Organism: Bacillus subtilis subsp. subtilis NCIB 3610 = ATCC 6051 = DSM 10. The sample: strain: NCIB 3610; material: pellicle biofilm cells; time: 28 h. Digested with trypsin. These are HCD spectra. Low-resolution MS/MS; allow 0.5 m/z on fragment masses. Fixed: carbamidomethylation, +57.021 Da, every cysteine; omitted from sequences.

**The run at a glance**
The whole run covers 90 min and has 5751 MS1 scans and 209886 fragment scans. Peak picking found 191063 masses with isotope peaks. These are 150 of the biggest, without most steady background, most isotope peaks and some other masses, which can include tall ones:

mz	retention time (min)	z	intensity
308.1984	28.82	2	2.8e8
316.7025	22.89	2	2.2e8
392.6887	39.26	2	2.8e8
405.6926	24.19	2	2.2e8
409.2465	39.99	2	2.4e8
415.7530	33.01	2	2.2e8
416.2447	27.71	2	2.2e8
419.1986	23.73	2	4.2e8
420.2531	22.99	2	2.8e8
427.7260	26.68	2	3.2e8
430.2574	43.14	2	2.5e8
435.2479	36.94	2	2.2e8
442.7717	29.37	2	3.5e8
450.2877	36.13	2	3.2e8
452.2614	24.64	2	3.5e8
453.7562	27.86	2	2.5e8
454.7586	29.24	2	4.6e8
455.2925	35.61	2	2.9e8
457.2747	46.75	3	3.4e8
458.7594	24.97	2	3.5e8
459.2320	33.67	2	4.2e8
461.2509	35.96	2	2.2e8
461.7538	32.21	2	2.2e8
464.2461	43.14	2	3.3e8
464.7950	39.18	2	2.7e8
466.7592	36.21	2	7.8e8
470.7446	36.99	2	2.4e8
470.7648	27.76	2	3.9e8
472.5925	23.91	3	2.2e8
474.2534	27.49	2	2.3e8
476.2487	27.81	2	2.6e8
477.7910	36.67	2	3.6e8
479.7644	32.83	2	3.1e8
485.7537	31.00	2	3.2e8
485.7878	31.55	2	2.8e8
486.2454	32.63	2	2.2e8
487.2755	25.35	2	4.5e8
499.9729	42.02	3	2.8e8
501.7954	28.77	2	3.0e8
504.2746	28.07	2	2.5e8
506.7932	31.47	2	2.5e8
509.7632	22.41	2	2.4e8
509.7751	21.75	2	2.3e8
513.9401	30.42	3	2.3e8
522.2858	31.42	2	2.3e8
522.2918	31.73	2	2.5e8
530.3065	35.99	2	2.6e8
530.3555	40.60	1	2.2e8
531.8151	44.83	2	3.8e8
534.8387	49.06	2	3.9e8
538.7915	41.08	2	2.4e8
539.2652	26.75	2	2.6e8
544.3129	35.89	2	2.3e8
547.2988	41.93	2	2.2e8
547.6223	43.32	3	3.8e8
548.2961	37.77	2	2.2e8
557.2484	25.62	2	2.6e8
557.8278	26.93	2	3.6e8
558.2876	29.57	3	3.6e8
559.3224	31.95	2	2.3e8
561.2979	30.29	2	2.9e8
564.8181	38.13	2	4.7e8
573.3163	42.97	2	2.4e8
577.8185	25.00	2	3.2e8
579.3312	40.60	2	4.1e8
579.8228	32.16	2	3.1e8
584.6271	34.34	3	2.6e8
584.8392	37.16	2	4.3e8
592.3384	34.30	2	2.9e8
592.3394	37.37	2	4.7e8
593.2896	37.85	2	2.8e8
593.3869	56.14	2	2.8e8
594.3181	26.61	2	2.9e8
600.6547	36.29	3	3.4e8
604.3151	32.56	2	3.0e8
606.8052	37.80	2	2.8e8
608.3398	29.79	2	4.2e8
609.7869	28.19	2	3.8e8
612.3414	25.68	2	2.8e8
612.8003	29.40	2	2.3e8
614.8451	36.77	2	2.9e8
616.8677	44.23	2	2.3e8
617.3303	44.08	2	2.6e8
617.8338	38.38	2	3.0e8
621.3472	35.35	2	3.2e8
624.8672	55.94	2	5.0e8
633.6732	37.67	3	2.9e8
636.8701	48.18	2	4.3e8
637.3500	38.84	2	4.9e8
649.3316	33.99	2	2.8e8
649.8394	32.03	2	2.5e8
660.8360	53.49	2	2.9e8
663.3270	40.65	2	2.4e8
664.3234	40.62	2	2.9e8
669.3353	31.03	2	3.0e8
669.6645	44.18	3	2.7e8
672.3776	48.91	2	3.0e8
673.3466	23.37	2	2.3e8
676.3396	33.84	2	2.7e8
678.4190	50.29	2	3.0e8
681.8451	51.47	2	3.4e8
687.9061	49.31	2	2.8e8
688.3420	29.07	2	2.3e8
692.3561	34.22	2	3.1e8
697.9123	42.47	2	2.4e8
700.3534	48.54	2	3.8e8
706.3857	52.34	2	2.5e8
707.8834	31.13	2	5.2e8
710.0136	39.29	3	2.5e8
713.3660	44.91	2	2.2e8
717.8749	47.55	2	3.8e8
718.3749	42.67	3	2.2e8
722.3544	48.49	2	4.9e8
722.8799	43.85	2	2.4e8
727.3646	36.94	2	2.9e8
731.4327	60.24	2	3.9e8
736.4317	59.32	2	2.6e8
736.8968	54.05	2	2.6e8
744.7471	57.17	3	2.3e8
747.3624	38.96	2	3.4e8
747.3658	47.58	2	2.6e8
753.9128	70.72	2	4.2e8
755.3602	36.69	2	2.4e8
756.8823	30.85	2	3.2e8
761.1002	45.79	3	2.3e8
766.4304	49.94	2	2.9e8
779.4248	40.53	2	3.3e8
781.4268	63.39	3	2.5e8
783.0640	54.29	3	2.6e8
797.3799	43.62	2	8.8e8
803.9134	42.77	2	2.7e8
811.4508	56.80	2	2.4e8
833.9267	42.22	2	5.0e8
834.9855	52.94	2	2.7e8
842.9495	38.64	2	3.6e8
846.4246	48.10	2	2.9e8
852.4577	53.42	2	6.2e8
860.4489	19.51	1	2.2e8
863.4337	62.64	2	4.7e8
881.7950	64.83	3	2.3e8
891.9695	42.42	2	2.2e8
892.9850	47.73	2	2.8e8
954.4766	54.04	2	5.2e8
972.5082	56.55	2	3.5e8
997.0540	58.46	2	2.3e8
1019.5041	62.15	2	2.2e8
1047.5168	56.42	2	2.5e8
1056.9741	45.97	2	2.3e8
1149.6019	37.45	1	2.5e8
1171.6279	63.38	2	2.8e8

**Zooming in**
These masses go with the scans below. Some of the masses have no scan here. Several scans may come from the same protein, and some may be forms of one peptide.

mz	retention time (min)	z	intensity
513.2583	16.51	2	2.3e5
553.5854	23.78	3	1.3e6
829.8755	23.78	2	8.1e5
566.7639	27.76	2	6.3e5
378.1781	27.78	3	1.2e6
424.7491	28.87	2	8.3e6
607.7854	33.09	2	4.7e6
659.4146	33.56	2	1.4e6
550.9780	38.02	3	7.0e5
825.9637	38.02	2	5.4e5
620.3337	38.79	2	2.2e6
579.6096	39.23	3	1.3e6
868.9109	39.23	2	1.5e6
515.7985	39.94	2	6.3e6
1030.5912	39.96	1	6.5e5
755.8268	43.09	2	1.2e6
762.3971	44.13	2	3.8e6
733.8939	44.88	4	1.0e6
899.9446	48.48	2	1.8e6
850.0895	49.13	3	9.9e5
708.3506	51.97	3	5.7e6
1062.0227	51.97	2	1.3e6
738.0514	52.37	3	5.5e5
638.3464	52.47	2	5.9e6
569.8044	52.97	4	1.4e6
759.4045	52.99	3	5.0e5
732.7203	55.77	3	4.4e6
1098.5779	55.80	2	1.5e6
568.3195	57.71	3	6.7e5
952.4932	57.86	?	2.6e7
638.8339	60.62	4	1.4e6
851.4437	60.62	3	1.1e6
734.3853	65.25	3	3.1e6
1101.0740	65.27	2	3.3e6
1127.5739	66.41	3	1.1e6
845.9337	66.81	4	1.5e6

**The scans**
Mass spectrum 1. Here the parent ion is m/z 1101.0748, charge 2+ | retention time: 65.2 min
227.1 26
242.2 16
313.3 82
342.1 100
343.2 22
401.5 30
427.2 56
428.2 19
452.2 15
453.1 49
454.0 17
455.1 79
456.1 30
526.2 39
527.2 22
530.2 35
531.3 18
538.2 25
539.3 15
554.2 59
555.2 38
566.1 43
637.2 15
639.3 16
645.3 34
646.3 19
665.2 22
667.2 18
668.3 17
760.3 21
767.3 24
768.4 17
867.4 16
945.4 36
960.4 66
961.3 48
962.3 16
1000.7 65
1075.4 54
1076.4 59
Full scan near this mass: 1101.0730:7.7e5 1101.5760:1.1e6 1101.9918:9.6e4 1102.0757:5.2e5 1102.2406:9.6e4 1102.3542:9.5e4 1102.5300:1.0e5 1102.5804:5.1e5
Top candidate: AIQPEDIVIFDSLDDEILR
Estimated probability: 99%
Protein: SPbeta prophage-derived uncharacterized N-acetyltransferase YokL (yokL, O31995)
Labelled peaks: 530.2 [y4] | 645.3 [y5] | 760.3 [y6] | 960.4 [y8] | 1075.4 [y9] | 538.2 [y9++] | 945.4 [y16++] | 313.3 [b3] | 767.3 [b7] | 637.2 [b6-NH3] | 646.3 [y5 isotope] | 961.3 [y8 isotope]

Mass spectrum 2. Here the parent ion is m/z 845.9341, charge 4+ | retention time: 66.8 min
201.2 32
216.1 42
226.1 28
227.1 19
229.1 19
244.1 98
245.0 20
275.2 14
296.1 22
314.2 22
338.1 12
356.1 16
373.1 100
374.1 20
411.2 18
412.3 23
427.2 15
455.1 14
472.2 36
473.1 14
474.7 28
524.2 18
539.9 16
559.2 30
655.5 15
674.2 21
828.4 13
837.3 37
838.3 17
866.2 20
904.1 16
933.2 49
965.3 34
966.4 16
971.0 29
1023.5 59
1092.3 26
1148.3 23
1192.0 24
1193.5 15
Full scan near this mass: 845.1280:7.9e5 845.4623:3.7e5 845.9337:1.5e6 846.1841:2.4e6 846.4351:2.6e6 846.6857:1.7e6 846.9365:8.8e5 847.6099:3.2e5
Top candidate: NEEVLSLLTSIHPGIQVIEDDIQYDFHQK
Estimated probability: 99%
Protein: Uncharacterized protein YdhJ (ydhJ, O05502)
Labelled peaks: 275.2 [y2] | 412.3 [y3] | 559.2 [y4] | 674.2 [y5] | 837.3 [y6] | 965.3 [y7] | 539.9 [y8++] | 1193.5 [y9] | 1023.5 [y17++] | 1148.3 [y19++] | 1192.0 [y20++] | 828.4 [y21+++] | 904.1 [y23+++] | 933.2 [y24+++] | 244.1 [b2] | 373.1 [b3] | 472.2 [b4] | 226.1 [b2-H2O] | 356.1 [b3-NH3] | 455.1 [b4-NH3] | 216.1 [a2] | 866.2 [y22+++ or b16++] | 374.1 [b3 isotope] | 473.1 [b4 isotope] | 838.3 [y6 isotope] | 966.4 [y7 isotope]

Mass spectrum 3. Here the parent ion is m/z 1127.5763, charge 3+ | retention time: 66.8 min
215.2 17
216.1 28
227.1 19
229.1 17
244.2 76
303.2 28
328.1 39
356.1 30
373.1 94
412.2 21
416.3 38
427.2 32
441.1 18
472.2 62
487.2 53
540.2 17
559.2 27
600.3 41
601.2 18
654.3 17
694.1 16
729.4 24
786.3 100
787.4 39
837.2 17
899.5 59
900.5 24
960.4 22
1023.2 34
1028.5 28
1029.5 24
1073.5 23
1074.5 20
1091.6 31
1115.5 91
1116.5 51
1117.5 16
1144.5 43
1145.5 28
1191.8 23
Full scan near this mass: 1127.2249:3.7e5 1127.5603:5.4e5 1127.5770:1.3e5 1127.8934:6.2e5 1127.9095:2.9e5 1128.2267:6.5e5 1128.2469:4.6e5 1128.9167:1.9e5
Same neutral mass as scan 2, at another charge and at about the same time. Shared peaks include scan 2's b2, b3, b4, y3, y4, y6, y17++ and y20++.
Top candidate: NEEVLSLLTSIHPGIQVIEDDIQYDFHQK
Estimated probability: 90%
Protein: Uncharacterized protein YdhJ (ydhJ, O05502)
Labelled peaks: 412.2 [y3] | 559.2 [y4] | 837.2 [y6] | 1023.2 [y17++] | 1091.6 [y18++] | 1191.8 [y20++] | 244.2 [b2] | 373.1 [b3] | 472.2 [b4] | 227.1 [b2-NH3] | 356.1 [b3-NH3] | 654.3 [b6-H2O] | 216.1 [a2] | 1028.5 [b19-NH3++ or b19-H2O++]

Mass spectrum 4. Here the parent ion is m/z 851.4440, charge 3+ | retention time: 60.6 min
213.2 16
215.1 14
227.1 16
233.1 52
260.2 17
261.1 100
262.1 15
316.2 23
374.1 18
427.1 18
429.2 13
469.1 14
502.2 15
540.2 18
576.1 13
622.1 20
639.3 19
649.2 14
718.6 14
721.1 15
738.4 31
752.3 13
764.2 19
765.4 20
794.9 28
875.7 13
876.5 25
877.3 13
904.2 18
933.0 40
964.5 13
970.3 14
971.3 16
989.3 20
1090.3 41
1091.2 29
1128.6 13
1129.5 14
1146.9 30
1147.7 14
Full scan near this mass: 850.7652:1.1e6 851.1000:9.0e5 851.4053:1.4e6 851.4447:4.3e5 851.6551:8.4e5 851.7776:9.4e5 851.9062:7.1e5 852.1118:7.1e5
Top candidate: MEISDIIYGQHHIDGVLEELIK
Estimated probability: 90%
Protein: Uncharacterized protein YdhJ (ydhJ, O05502)
Labelled peaks: 260.2 [y2] | 502.2 [y4] | 316.2 [y5++] | 1128.6 [y10] | 794.9 [y14++] | 622.1 [y16+++] | 989.3 [y17++] | 1090.3 [y19++] | 261.1 [b2] | 374.1 [b3] | 576.1 [b5] | 233.1 [a2] | 1146.9 [y20++ or b20++]

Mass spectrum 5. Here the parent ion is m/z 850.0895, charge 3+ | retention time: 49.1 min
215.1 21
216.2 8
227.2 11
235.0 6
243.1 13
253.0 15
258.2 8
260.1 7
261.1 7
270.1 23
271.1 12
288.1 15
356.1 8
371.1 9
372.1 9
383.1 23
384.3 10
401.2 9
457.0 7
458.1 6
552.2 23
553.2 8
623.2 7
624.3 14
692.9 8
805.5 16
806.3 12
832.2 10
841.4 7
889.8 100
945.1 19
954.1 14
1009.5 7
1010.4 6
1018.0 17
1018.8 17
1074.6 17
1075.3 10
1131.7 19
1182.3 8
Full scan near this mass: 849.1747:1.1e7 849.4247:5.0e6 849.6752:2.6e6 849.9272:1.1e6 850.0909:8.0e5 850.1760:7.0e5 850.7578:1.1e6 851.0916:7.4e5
Top candidate: WTLLEQPAPELCADRTDYTLR
Estimated probability: 90%
Protein: Uncharacterized protein YdhJ (ydhJ, O05502)
Labelled peaks: 552.2 [y4] | 805.5 [y13++] | 841.4 [y14++] | 889.8 [y15++] | 1018.0 [y17++] | 1074.6 [y18++] | 401.2 [b3] | 371.1 [y3-H2O] | 383.1 [b3-H2O] | 260.1 [a2] | 270.1 [b2-H2O or y2-H2O] | 288.1 [y2 or b2] | 553.2 [y4 isotope]

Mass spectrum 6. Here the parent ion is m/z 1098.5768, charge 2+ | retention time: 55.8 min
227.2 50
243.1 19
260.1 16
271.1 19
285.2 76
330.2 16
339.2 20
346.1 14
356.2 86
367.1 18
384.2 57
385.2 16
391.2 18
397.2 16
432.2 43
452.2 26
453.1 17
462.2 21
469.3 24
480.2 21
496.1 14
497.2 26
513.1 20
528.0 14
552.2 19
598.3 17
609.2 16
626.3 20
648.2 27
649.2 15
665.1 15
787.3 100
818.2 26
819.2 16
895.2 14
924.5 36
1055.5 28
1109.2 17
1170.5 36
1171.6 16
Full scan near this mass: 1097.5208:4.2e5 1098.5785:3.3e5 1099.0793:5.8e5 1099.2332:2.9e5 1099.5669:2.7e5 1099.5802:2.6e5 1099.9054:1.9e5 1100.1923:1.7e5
Top candidate: LGNVLESVTLDMHPEVAMIK
Estimated probability: 99%
Protein: 4-diphosphocytidyl-2-C-methyl-D-erythritol kinase (ispE, P37550)
Labelled peaks: 260.1 [y2] | 391.2 [y3] | 462.2 [y4] | 787.3 [y7] | 924.5 [y8] | 1055.5 [y9] | 1170.5 [y10] | 285.2 [b3] | 384.2 [b4] | 497.2 [b5] | 626.3 [b6] | 243.1 [y2-NH3] | 367.1 [b4-NH3] | 480.2 [b5-NH3] | 356.2 [a4] | 469.3 [a5] | 598.3 [a6] | 385.2 [b4 isotope] | 1171.6 [y10 isotope]

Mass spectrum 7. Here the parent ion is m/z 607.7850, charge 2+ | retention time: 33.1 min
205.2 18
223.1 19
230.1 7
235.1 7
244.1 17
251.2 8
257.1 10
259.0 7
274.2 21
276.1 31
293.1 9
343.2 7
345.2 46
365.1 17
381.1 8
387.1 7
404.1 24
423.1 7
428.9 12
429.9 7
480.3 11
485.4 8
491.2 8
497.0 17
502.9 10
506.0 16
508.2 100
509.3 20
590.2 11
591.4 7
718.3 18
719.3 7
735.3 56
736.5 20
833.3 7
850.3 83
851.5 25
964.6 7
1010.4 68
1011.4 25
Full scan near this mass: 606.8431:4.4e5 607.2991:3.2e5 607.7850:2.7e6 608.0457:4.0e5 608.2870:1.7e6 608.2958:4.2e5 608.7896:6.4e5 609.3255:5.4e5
Top candidate: GFCDQVYAVR
Estimated probability: 99%
Protein: 4-diphosphocytidyl-2-C-methyl-D-erythritol kinase (ispE, P37550)
Labelled peaks: 274.2 [y2] | 345.2 [y3] | 508.2 [y4] | 735.3 [y6] | 850.3 [y7] | 1010.4 [y8] | 506.0 [y8++] | 205.2 [b2] | 365.1 [b3] | 480.3 [b4] | 257.1 [y2-NH3] | 491.2 [y4-NH3] | 718.3 [y6-NH3] | 833.3 [y7-NH3] | 590.2 [b5-H2O] | 509.3 [y4 isotope] | 719.3 [y6-NH3 isotope] | 736.5 [y6 isotope] | 851.5 [y7 isotope] | 1011.4 [y8 isotope]

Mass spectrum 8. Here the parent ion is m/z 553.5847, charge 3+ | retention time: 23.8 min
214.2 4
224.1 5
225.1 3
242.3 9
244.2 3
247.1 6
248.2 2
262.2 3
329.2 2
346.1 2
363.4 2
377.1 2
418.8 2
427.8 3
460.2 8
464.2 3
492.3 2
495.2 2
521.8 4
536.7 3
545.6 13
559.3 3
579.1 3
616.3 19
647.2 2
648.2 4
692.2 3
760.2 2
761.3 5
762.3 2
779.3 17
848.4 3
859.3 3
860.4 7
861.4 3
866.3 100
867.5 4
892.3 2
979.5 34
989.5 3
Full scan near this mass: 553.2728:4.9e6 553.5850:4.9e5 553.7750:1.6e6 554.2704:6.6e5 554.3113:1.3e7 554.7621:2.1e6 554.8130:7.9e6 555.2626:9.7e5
Top candidate: HGYHTEELLSDDSR
Estimated probability: 90%
Protein: Uncharacterized protein YdhJ (ydhJ, O05502)
Labelled peaks: 262.2 [y2] | 377.1 [y3] | 492.3 [y4] | 579.1 [y5] | 692.2 [y6] | 761.3 [y13++] | 495.2 [b4] | 427.8 [b7++] | 244.2 [y2-H2O]

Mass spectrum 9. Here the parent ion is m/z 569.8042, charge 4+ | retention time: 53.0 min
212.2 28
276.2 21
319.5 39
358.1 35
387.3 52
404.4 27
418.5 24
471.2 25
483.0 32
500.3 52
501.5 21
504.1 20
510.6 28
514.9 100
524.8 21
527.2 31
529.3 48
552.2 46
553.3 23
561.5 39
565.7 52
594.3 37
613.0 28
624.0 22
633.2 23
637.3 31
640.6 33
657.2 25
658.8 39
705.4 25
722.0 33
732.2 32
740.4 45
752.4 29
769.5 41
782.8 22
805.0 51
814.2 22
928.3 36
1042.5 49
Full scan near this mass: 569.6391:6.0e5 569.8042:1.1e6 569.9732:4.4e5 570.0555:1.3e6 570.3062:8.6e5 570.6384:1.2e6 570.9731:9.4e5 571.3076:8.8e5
Top candidate: YGHINLHEAQTFLDHLIVR
Estimated probability: 99%
Protein: Uncharacterized protein YdhJ (ydhJ, O05502)
Labelled peaks: 387.3 [y3] | 500.3 [y4] | 637.3 [y5] | 752.4 [y6] | 657.2 [y11++] | 527.2 [y13+++] | 640.6 [y16+++] | 705.4 [y18+++] | 358.1 [b3] | 471.2 [b4] | 418.5 [b7++] | 633.2 [b11++] | 624.0 [b11-H2O++] | 565.7 [precursor-H2O++++] | 501.5 [y4 isotope]

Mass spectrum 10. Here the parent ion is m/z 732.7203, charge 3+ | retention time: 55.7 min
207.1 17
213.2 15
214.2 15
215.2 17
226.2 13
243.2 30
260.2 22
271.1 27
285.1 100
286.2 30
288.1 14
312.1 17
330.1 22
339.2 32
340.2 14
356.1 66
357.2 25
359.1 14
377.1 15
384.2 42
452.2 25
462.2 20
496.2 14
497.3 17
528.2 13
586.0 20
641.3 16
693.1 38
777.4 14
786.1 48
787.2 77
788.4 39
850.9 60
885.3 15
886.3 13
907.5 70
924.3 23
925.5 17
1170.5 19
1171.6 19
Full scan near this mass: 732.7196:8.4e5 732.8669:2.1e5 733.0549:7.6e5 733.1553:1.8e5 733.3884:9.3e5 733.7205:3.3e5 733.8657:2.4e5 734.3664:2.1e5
The same neutral mass as scan 6, at another charge and at about the same time. Shared peaks include that scan's b3, b4, b5, y2, y4, y7 and y10.
Top candidate: LGNVLESVTLDMHPEVAMIK
Estimated probability: 99%
Protein: 4-diphosphocytidyl-2-C-methyl-D-erythritol kinase (ispE, P37550)
Labelled peaks: 260.2 [y2] | 462.2 [y4] | 787.2 [y7] | 528.2 [y9++] | 1170.5 [y10] | 586.0 [y10++] | 693.1 [y12++] | 786.1 [y14++] | 850.9 [y15++] | 285.1 [b3] | 384.2 [b4] | 497.3 [b5] | 243.2 [y2-NH3] | 356.1 [a4] | 788.4 [y7 isotope]

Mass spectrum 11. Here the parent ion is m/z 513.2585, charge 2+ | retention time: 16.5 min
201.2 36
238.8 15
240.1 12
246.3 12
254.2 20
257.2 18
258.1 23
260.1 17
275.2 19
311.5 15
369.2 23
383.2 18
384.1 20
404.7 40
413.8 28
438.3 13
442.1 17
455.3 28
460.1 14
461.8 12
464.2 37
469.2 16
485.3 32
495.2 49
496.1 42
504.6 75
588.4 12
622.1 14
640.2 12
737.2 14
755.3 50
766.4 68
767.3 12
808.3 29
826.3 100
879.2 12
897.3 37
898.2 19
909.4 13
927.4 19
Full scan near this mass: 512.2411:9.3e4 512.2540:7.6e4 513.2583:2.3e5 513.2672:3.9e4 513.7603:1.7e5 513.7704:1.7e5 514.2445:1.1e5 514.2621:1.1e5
Top candidate: KMGEAAYQK
Estimated probability: 75%
Protein: Uncharacterized protein YdhJ (ydhJ, O05502), if the peptide is right
Labelled peaks: 275.2 [y2] | 438.3 [y3] | 766.4 [y7] | 897.3 [y8] | 260.1 [b2] | 588.4 [b6] | 879.2 [b8] | 257.2 [y2-H2O] | 258.1 [y2-NH3] | 504.6 [precursor-H2O++] | 767.3 [y7 isotope] | 898.2 [y8 isotope]

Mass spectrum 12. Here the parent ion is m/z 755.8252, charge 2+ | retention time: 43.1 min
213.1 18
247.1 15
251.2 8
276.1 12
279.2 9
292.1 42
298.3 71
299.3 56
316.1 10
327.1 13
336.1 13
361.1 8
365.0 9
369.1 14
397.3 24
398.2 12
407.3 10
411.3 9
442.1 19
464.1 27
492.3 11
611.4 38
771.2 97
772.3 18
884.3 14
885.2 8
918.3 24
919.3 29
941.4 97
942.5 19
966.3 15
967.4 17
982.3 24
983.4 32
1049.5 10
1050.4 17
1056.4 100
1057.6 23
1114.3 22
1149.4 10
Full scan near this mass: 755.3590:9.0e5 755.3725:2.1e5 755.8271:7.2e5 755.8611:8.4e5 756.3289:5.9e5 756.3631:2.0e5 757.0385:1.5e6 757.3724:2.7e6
Top candidate: GAYYDGICFGMTR
Estimated probability: 99%
Protein: SPbeta prophage-derived uncharacterized N-acetyltransferase YokL (yokL, O31995)
Labelled peaks: 276.1 [y2] | 407.3 [y3] | 464.1 [y4] | 611.4 [y5] | 771.2 [y6] | 884.3 [y7] | 941.4 [y8] | 1056.4 [y9] | 292.1 [b3] | 772.3 [y6 isotope] | 885.2 [y7 isotope] | 942.5 [y8 isotope] | 1057.6 [y9 isotope]

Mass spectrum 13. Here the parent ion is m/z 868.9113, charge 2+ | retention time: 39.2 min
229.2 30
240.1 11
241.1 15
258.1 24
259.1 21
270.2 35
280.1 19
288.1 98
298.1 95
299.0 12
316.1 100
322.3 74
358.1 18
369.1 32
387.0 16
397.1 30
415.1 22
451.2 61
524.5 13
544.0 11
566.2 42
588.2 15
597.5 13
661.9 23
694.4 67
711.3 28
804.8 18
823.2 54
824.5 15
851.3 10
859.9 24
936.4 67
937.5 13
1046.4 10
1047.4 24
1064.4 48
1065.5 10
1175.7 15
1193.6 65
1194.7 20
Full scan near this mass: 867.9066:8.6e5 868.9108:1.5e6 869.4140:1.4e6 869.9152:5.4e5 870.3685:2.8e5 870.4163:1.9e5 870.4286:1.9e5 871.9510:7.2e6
Top candidate: EWVEEQLEKDEFR
Estimated probability: 99%
Protein: SPbeta prophage-derived uncharacterized N-acetyltransferase YokL (yokL, O31995)
Labelled peaks: 322.3 [y2] | 451.2 [y3] | 566.2 [y4] | 694.4 [y5] | 823.2 [y6] | 936.4 [y7] | 1064.4 [y8] | 1193.6 [y9] | 597.5 [y9++] | 661.9 [y10++] | 711.3 [y11++] | 316.1 [b2] | 415.1 [b3] | 1046.4 [y8-H2O] | 1047.4 [y8-NH3] | 588.2 [y9-H2O++] | 298.1 [b2-H2O] | 397.1 [b3-H2O] | 288.1 [a2] | 387.0 [a3] | 859.9 [precursor-H2O++] | 937.5 [y7 isotope] | 1065.5 [y8 isotope] | 1194.7 [y9 isotope]

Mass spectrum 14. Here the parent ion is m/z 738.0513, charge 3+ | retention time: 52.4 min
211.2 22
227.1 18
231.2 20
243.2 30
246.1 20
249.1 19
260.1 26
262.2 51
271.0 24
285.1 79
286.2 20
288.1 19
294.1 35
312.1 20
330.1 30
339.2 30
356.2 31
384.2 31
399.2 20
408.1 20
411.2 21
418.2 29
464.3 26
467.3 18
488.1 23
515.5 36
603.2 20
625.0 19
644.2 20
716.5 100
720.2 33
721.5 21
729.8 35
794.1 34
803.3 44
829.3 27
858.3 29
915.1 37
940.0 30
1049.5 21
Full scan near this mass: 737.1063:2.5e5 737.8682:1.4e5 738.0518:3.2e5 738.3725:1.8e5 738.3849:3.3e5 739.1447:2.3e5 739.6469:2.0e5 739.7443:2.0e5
Relative to scan 10, this peptide measures about 15.99 Da heavier. Recurring here: that scan's b3, b4 and y2. Moved by the same mass, divided by the ion's charge: that scan's y7 to 803.3, y14++ to 794.1.
Top candidate: LGNVLESVTLDMHPEVAM(+15.99)IK
Estimated probability: 80%
Other possibilities: LGNVLESVTLDM(+15.99)HPEVAMIK [10%]
Protein: 4-diphosphocytidyl-2-C-methyl-D-erythritol kinase (ispE, P37550)
Labelled peaks under the best match: 260.1 [y2] | 803.3 [y7] | 794.1 [y14++] | 858.3 [y15++] | 915.1 [y16++] | 285.1 [b3] | 384.2 [b4] | 243.2 [y2-NH3]

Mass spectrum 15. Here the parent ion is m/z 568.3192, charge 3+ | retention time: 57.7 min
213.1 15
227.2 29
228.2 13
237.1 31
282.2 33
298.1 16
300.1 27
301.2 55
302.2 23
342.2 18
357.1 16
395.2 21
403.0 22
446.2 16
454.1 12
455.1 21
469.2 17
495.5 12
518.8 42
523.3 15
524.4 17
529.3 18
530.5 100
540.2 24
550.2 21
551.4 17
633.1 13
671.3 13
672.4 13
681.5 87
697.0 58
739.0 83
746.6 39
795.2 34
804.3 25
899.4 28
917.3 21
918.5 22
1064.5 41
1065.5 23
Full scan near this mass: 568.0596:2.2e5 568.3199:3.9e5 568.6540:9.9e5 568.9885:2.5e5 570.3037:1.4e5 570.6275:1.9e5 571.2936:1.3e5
Top candidate: LIDPSIFLDDKWIK
Estimated probability: 99%
Protein: Uncharacterized protein YdhJ (ydhJ, O05502)
Labelled peaks: 446.2 [y3] | 804.3 [y6] | 917.3 [y7] | 1064.5 [y8] | 633.1 [y10++] | 681.5 [y11++] | 739.0 [y12++] | 795.2 [y13++] | 530.5 [y13+++] | 227.2 [b2] | 342.2 [b3] | 899.4 [b8] | 671.3 [y5-H2O] | 672.4 [y11-H2O++ or y5-NH3] | 1065.5 [y8 isotope]

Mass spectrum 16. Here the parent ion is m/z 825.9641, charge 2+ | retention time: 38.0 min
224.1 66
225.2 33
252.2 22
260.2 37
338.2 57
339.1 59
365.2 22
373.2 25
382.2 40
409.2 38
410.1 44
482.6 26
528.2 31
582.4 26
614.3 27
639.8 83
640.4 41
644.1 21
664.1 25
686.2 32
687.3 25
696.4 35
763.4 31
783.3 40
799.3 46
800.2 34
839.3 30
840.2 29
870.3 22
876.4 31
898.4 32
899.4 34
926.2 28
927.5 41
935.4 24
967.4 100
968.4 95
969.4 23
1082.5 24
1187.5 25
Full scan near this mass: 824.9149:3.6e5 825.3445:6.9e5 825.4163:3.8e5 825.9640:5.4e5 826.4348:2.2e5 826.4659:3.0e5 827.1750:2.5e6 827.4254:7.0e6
Top candidate: AALRHDVISAEDLLK
Estimated probability: 99%
Protein: Uncharacterized protein YdhJ (ydhJ, O05502)
Labelled peaks: 260.2 [y2] | 373.2 [y3] | 664.1 [b6] | 763.4 [b7] | 382.2 [b7++] | 876.4 [b8] | 482.6 [b9++] | 582.4 [b11++] | 639.8 [b12++] | 696.4 [b13++]

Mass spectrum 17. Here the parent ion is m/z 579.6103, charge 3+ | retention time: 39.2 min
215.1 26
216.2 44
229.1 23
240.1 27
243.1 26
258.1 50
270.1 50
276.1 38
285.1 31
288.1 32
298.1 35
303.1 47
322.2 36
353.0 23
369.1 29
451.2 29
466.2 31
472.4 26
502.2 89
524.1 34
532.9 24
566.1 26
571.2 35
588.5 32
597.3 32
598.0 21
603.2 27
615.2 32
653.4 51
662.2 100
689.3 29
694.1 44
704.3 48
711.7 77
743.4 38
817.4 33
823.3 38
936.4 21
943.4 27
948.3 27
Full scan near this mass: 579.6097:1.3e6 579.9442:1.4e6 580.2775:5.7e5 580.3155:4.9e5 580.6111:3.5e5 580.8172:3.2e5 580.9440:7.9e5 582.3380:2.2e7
The same neutral mass as scan 13, in a different charge state and at about the same time. The peaks in common include that scan's y3, y4, y5, y6, y7, y9++, y10++ and y11++.
Top candidate: EWVEEQLEKDEFR
Estimated probability: 99%
Protein: SPbeta prophage-derived uncharacterized N-acetyltransferase YokL (yokL, O31995)
Labelled peaks: 322.2 [y2] | 451.2 [y3] | 566.1 [y4] | 694.1 [y5] | 823.3 [y6] | 936.4 [y7] | 532.9 [y8++] | 597.3 [y9++] | 662.2 [y10++] | 711.7 [y11++] | 298.1 [b2-H2O] | 288.1 [a2]

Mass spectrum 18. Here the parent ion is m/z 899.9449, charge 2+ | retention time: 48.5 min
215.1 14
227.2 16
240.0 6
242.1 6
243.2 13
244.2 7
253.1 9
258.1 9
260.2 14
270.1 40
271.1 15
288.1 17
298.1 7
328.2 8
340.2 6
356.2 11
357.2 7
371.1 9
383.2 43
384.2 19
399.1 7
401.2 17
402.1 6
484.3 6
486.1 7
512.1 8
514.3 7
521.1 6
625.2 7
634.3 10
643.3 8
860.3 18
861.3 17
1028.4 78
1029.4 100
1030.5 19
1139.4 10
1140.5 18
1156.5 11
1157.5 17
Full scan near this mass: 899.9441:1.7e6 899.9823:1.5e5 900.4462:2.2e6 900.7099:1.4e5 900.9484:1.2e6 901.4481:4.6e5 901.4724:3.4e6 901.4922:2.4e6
Top candidate: WTLLEQPAPELCADR
Estimated probability: 99%
Protein: Uncharacterized protein YdhJ (ydhJ, O05502)
Labelled peaks: 521.1 [y4] | 634.3 [y5] | 860.3 [y7] | 1028.4 [y9] | 1156.5 [y10] | 288.1 [b2] | 401.2 [b3] | 514.3 [b4] | 643.3 [b5] | 1139.4 [y10-NH3] | 270.1 [b2-H2O] | 383.2 [b3-H2O] | 625.2 [b5-H2O] | 260.2 [a2] | 486.1 [a4] | 402.1 [b3 isotope]

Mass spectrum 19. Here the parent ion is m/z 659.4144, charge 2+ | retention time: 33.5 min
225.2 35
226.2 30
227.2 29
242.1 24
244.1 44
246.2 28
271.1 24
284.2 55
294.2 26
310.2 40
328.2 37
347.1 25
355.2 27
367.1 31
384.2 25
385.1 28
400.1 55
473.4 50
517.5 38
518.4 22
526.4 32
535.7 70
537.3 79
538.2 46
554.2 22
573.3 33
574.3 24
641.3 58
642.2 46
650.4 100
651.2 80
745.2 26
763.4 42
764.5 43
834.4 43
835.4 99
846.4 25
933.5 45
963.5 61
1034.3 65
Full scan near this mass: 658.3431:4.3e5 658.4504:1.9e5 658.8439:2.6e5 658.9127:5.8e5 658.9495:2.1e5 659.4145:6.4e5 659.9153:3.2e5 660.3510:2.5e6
Top candidate: LGIAQAILHRPK via the M+1 peak
Estimated probability: 90%
Protein: Uncharacterized ABC transporter ATP-binding protein YdbJ (ydbJ, P96605)
Labelled peaks: 244.1 [y2] | 400.1 [y3] | 537.3 [y4] | 763.4 [y6] | 834.4 [y7] | 517.5 [y9++] | 284.2 [b3] | 355.2 [b4] | 554.2 [b6]

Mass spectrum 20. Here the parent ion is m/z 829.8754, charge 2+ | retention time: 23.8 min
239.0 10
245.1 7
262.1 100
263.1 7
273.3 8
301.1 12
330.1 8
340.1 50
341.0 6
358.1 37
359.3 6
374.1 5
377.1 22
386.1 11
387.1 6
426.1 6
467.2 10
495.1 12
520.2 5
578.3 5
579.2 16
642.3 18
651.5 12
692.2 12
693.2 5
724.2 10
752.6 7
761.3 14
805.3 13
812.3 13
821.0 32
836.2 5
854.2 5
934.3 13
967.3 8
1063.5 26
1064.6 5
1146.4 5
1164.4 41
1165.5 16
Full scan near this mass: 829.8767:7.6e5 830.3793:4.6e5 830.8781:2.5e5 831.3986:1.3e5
Same neutral mass as scan 8, in a different charge state and at about the same time. The peaks in common include that scan's b4, y2, y3, y5, y6 and y13++.
Top candidate: HGYHTEELLSDDSR
Estimated probability: 99%
Protein: Uncharacterized protein YdhJ (ydhJ, O05502)
Labelled peaks: 262.1 [y2] | 377.1 [y3] | 579.2 [y5] | 692.2 [y6] | 805.3 [y7] | 934.3 [y8] | 1063.5 [y9] | 1164.4 [y10] | 651.5 [y11++] | 761.3 [y13++] | 358.1 [b3] | 495.1 [b4] | 854.2 [b7] | 967.3 [b8] | 245.1 [y2-NH3] | 1146.4 [y10-H2O] | 340.1 [b3-H2O] | 578.3 [b5-H2O] | 836.2 [b7-H2O] | 330.1 [a3] | 467.2 [a4] | 821.0 [precursor-H2O++] | 359.3 [b3 isotope] | 693.2 [y6 isotope] | 1064.6 [y9 isotope] | 1165.5 [y10 isotope]

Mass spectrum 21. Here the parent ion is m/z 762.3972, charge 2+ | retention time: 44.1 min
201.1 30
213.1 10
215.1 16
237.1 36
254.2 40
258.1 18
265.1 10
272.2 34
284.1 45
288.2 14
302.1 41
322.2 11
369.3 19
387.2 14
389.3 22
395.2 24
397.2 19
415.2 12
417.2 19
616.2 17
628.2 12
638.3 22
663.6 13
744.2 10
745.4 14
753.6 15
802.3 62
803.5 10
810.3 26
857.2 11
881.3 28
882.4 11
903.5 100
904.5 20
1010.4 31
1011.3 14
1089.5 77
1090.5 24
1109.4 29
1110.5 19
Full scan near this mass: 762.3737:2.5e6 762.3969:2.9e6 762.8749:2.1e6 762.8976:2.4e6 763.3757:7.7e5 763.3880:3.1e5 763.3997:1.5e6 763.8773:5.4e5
Top candidate: AVTYWTGENLTLR
Estimated probability: 99%
Protein: SPbeta prophage-derived uncharacterized N-acetyltransferase YokL (yokL, O31995)
Labelled peaks: 288.2 [y2] | 389.3 [y3] | 745.4 [y6] | 802.3 [y7] | 903.5 [y8] | 1089.5 [y9] | 272.2 [b3] | 254.2 [b3-H2O] | 417.2 [b4-H2O] | 753.6 [precursor-H2O++] | 803.5 [y7 isotope] | 904.5 [y8 isotope] | 1090.5 [y9 isotope]

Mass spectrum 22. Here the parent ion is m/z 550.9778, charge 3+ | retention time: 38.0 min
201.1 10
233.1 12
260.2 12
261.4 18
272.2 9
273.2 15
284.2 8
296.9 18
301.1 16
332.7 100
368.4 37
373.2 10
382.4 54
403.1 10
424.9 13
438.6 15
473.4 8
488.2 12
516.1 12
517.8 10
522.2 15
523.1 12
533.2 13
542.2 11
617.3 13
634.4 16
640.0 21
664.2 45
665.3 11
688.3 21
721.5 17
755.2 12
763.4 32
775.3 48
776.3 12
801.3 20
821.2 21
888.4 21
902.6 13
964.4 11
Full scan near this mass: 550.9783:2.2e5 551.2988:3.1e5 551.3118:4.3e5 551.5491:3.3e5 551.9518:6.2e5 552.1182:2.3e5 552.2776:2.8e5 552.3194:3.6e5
The same neutral mass as scan 16, in a different charge state and at about the same time. The peaks in common include scan 16's b6, b7, b7++, b12++, y2 and y3.
Top candidate: AALRHDVISAEDLLK
Estimated probability: 99%
Protein: Uncharacterized protein YdhJ (ydhJ, O05502)
Labelled peaks: 260.2 [y2] | 373.2 [y3] | 488.2 [y4] | 617.3 [y5] | 688.3 [y6] | 775.3 [y7] | 888.4 [y8] | 664.2 [b6] | 332.7 [b6++] | 763.4 [b7] | 382.4 [b7++] | 438.6 [b8++] | 517.8 [b10++] | 640.0 [b12++] | 473.4 [b9-H2O++] | 665.3 [b6 isotope] | 776.3 [y7 isotope]

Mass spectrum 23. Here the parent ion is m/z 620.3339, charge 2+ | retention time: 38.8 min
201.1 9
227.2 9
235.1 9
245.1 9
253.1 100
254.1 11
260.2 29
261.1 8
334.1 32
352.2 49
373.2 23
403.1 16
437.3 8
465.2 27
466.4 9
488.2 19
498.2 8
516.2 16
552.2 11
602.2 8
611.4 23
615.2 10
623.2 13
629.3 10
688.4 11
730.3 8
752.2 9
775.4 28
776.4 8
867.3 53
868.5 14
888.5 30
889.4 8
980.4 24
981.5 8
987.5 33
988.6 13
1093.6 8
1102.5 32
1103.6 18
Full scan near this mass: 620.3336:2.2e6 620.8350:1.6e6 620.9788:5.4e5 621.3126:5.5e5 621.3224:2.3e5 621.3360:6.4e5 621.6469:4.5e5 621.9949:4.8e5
Compared with scan 22, the neutral mass is about 411.26 Da lighter. Shared peaks include that scan's y2, y3, y4, y6, y7 and y8. Shifted by that mass: that scan's b6 to 253.1 (b2 here), b7 to 352.2 (b3 here).
Top candidate: HDVISAEDLLK
Estimated probability: 99%
Protein: Uncharacterized protein YdhJ (ydhJ, O05502)
Labelled peaks: 260.2 [y2] | 373.2 [y3] | 488.2 [y4] | 688.4 [y6] | 775.4 [y7] | 888.5 [y8] | 987.5 [y9] | 1102.5 [y10] | 253.1 [b2] | 352.2 [b3] | 465.2 [b4] | 552.2 [b5] | 623.2 [b6] | 752.2 [b7] | 867.3 [b8] | 980.4 [b9] | 1093.6 [b10] | 235.1 [b2-H2O] | 334.1 [b3-H2O] | 437.3 [a4] | 611.4 [precursor-H2O++] | 776.4 [y7 isotope] | 868.5 [b8 isotope] | 889.4 [y8 isotope] | 981.5 [b9 isotope] | 988.6 [y9 isotope] | 1103.6 [y10 isotope]

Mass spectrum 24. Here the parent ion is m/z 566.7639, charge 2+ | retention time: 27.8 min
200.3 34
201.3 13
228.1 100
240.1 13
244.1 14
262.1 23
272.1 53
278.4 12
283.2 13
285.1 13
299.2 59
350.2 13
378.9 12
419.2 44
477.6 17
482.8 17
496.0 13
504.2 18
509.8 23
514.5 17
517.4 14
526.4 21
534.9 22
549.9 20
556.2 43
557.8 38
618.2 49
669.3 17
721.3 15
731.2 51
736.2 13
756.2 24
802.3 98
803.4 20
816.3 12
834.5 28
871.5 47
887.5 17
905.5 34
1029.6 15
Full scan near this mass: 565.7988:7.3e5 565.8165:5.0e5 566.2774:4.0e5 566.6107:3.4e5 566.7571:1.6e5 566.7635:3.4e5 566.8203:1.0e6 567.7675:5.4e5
Top candidate: NM(+15.99)DSLHFPR
Estimated probability: 99%
Protein: SPbeta prophage-derived uncharacterized N-acetyltransferase YokL (yokL, O31995)
Labelled peaks: 272.1 [y2] | 419.2 [y3] | 556.2 [y4] | 669.3 [y5] | 756.2 [y6] | 378.9 [y6++] | 871.5 [y7] | 509.8 [y8++] | 262.1 [b2] | 244.1 [b2-H2O] | 557.8 [precursor-H2O++]

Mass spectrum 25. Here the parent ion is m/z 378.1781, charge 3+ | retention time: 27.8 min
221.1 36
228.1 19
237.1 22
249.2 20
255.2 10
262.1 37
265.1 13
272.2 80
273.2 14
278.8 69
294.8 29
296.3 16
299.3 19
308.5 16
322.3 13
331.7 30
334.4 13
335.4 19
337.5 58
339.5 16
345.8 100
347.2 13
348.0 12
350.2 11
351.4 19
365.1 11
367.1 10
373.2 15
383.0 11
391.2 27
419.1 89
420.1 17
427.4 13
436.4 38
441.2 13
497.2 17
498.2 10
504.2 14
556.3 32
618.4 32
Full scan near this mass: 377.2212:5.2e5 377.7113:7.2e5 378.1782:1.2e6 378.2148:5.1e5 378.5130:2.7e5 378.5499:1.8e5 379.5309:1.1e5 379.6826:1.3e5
Same neutral mass as scan 24, at another charge and at about the same time. Recurring here: scan 24's b2, y2, y3 and y4.
Top candidate: NM(+15.99)DSLHFPR
Estimated probability: 99%
Protein: SPbeta prophage-derived uncharacterized N-acetyltransferase YokL (yokL, O31995)
Labelled peaks: 272.2 [y2] | 419.1 [y3] | 556.3 [y4] | 278.8 [y4++] | 335.4 [y5++] | 436.4 [y7++] | 262.1 [b2] | 420.1 [y3 isotope]

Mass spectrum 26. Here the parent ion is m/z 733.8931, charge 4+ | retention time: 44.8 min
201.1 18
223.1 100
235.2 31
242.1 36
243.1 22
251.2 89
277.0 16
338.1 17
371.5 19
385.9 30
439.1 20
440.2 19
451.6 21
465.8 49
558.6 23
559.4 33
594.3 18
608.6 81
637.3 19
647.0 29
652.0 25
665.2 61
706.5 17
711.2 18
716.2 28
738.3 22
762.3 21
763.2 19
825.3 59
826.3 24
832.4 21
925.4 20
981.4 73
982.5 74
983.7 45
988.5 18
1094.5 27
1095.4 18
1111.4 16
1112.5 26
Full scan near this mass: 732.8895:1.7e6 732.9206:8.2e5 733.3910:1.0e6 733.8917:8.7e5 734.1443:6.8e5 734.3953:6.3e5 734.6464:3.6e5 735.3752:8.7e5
Top candidate: HISTPPHCWVILAKPTIGVSTAEVYR
Estimated probability: 99%
Protein: 4-diphosphocytidyl-2-C-methyl-D-erythritol kinase (ispE, P37550)
Labelled peaks: 637.3 [y5] | 738.3 [y6] | 825.3 [y7] | 981.4 [y9] | 1094.5 [y10] | 647.0 [y12++] | 711.2 [y13++] | 832.4 [y22+++] | 251.2 [b2] | 439.1 [b4] | 385.9 [b7++] | 465.8 [b8++] | 558.6 [b9++] | 608.6 [b10++] | 665.2 [b11++] | 223.1 [a2] | 338.1 [y2 or b3] | 826.3 [y7 isotope] | 1095.4 [y10 isotope]

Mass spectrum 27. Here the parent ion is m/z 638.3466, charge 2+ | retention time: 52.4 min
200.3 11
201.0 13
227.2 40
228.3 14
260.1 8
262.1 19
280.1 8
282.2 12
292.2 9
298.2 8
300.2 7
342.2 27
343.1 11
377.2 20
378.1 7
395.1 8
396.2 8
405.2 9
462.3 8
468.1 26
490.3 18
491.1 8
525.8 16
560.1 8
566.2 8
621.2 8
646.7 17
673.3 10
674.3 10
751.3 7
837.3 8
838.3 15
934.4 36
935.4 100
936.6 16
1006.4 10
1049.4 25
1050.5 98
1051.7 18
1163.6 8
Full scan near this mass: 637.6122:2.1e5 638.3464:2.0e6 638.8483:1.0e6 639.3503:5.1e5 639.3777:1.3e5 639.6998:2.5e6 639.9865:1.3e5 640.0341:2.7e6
Compared with scan 15, the neutral mass is about 427.26 Da lighter. Shared peaks include that scan's b2 and b3. Moved by the same mass: scan 15's y6 to 377.2 (y3 here), y7 to 490.3 (y4 here).
Top candidate: LIDPSIFLDDK
Estimated probability: 99%
Protein: Uncharacterized protein YdhJ (ydhJ, O05502)
Labelled peaks: 262.1 [y2] | 377.2 [y3] | 490.3 [y4] | 837.3 [y7] | 934.4 [y8] | 1049.4 [y9] | 227.2 [b2] | 342.2 [b3] | 491.1 [y4 isotope]

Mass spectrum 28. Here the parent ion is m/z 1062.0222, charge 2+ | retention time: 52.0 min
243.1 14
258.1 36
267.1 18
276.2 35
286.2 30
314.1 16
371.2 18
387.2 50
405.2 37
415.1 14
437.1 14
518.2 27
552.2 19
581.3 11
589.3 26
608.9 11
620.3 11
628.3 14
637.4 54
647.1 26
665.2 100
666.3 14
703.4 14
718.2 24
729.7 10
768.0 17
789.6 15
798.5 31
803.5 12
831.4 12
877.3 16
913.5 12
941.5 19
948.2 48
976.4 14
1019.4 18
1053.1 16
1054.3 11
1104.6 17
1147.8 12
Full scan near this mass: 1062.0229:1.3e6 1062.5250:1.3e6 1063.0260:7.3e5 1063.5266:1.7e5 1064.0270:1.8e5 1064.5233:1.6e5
Top candidate: LDGIEHPDVQGMIEAIEEK
Estimated probability: 99%
Protein: 4-diphosphocytidyl-2-C-methyl-D-erythritol kinase (ispE, P37550)
Labelled peaks: 276.2 [y2] | 405.2 [y3] | 518.2 [y4] | 589.3 [y5] | 718.2 [y6] | 831.4 [y7] | 1019.4 [y9] | 798.5 [y14++] | 948.2 [y17++] | 286.2 [b3] | 665.2 [b6] | 877.3 [b8] | 976.4 [b9] | 1104.6 [b10] | 581.3 [b11++] | 703.4 [b13++] | 768.0 [b14++] | 803.5 [b15++] | 387.2 [y3-H2O] | 258.1 [a3] | 371.2 [a4] | 637.4 [a6] | 647.1 [b12++ or b6-H2O] | 1053.1 [precursor-H2O++] | 666.3 [b6 isotope]

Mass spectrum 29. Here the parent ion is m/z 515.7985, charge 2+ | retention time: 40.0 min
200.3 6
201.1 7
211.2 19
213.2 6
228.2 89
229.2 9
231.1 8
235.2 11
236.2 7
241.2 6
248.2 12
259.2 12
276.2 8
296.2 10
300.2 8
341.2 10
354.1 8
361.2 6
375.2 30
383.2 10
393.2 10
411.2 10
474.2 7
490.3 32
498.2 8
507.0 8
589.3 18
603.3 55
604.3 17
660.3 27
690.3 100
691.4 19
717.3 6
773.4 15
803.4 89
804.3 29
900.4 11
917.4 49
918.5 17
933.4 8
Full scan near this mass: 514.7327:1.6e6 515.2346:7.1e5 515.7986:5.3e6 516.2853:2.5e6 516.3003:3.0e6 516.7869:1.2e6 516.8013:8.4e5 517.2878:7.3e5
Top candidate: INLSLDVTR
Estimated probability: 99%
Protein: 4-diphosphocytidyl-2-C-methyl-D-erythritol kinase (ispE, P37550)
Labelled peaks: 276.2 [y2] | 375.2 [y3] | 490.3 [y4] | 603.3 [y5] | 690.3 [y6] | 803.4 [y7] | 917.4 [y8] | 228.2 [b2] | 341.2 [b3] | 259.2 [y2-NH3] | 393.2 [y7-H2O++] | 900.4 [y8-NH3] | 211.2 [b2-NH3] | 411.2 [b4-NH3] | 507.0 [precursor-H2O++] | 604.3 [y5 isotope] | 691.4 [y6 isotope] | 804.3 [y7 isotope] | 918.5 [y8 isotope]

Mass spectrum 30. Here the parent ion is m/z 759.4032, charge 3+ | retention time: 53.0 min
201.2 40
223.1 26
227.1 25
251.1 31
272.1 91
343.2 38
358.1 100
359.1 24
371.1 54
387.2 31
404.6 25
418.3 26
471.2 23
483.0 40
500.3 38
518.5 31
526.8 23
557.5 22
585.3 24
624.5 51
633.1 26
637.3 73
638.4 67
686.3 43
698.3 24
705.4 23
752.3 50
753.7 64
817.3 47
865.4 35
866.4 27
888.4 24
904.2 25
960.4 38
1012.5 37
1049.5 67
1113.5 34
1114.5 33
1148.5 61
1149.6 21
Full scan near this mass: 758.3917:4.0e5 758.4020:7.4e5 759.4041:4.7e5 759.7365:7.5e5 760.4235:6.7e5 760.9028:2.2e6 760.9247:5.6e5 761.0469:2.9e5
The same neutral mass as scan 9, in a different charge state and at about the same time. The peaks in common include scan 9's b7++, b11++, y3, y4, y5, y6, y13+++ and y18+++.
Top candidate: YGHINLHEAQTFLDHLIVR
Estimated probability: 99%
Protein: Uncharacterized protein YdhJ (ydhJ, O05502)
Labelled peaks: 387.2 [y3] | 500.3 [y4] | 637.3 [y5] | 752.3 [y6] | 865.4 [y7] | 1012.5 [y8] | 1113.5 [y9] | 557.5 [y9++] | 526.8 [y13+++] | 960.4 [y16++] | 686.3 [y17+++] | 705.4 [y18+++] | 358.1 [b3] | 471.2 [b4] | 585.3 [b5] | 698.3 [b6] | 418.3 [b7++] | 483.0 [b8++] | 518.5 [b9++] | 633.1 [b11++] | 227.1 [b4-H2O++] | 817.3 [b7-H2O] | 359.1 [b3 isotope]

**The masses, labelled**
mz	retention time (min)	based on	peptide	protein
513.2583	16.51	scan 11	KMGEAAYQK (uncertain)	ydhJ, if the peptide is right
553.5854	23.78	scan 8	HGYHTEELLSDDSR	ydhJ
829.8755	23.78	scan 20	HGYHTEELLSDDSR	ydhJ
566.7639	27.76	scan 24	NM(+15.99)DSLHFPR	yokL
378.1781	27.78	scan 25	NM(+15.99)DSLHFPR	yokL
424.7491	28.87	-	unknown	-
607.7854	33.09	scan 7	GFCDQVYAVR	ispE
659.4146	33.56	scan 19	LGIAQAILHRPK via the M+1 peak	ydbJ
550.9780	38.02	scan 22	AALRHDVISAEDLLK	ydhJ
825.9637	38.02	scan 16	AALRHDVISAEDLLK	ydhJ
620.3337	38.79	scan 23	HDVISAEDLLK	ydhJ
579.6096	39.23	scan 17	EWVEEQLEKDEFR	yokL
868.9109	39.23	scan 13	EWVEEQLEKDEFR	yokL
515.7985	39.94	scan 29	INLSLDVTR	ispE
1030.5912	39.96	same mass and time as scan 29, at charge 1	INLSLDVTR	ispE
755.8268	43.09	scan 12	GAYYDGICFGMTR	yokL
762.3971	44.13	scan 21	AVTYWTGENLTLR	yokL
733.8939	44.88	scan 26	HISTPPHCWVILAKPTIGVSTAEVYR	ispE
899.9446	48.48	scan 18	WTLLEQPAPELCADR	ydhJ
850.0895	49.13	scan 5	WTLLEQPAPELCADRTDYTLR	ydhJ
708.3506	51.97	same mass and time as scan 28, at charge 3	LDGIEHPDVQGMIEAIEEK	ispE
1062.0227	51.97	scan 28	LDGIEHPDVQGMIEAIEEK	ispE
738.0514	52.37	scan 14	LGNVLESVTLDMHPEVAM(+15.99)IK (site uncertain)	ispE
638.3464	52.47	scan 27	LIDPSIFLDDK	ydhJ
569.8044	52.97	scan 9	YGHINLHEAQTFLDHLIVR	ydhJ
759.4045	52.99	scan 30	YGHINLHEAQTFLDHLIVR	ydhJ
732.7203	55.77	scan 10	LGNVLESVTLDMHPEVAMIK	ispE
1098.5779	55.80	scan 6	LGNVLESVTLDMHPEVAMIK	ispE
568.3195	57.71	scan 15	LIDPSIFLDDKWIK	ydhJ
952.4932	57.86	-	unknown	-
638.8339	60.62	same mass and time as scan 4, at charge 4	MEISDIIYGQHHIDGVLEELIK	ydhJ
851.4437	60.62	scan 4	MEISDIIYGQHHIDGVLEELIK	ydhJ
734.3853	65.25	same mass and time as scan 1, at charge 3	AIQPEDIVIFDSLDDEILR	yokL
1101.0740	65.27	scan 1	AIQPEDIVIFDSLDDEILR	yokL
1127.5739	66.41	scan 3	NEEVLSLLTSIHPGIQVIEDDIQYDFHQK	ydhJ
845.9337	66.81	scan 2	NEEVLSLLTSIHPGIQVIEDDIQYDFHQK	ydhJ

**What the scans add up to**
- Scans 1, 12, 13, 17, 21, 24 and 25: 5 peptides of SPbeta prophage-derived uncharacterized N-acetyltransferase YokL (yokL, O31995). These scans cover residues 2-42, 49-61 and 157-169 of its 177 residues.
- Scans 2, 3, 4, 5, 8, 9, 15, 16, 18, 20, 22, 23, 27 and 30: 10 peptides of Uncharacterized protein YdhJ (ydhJ, O05502). These scans cover residues 1-22, 119-153, 158-176, 221-235, 249-277 and 282-295 of its 325 residues. Scan 11 may belong here too.
- Scans 6, 7, 10, 14, 26, 28 and 29: 5 peptides of 4-diphosphocytidyl-2-C-methyl-D-erythritol kinase (ispE, P37550). These scans cover residues 11-19, 157-182, 186-204, 213-232 and 271-280 of its 289 residues.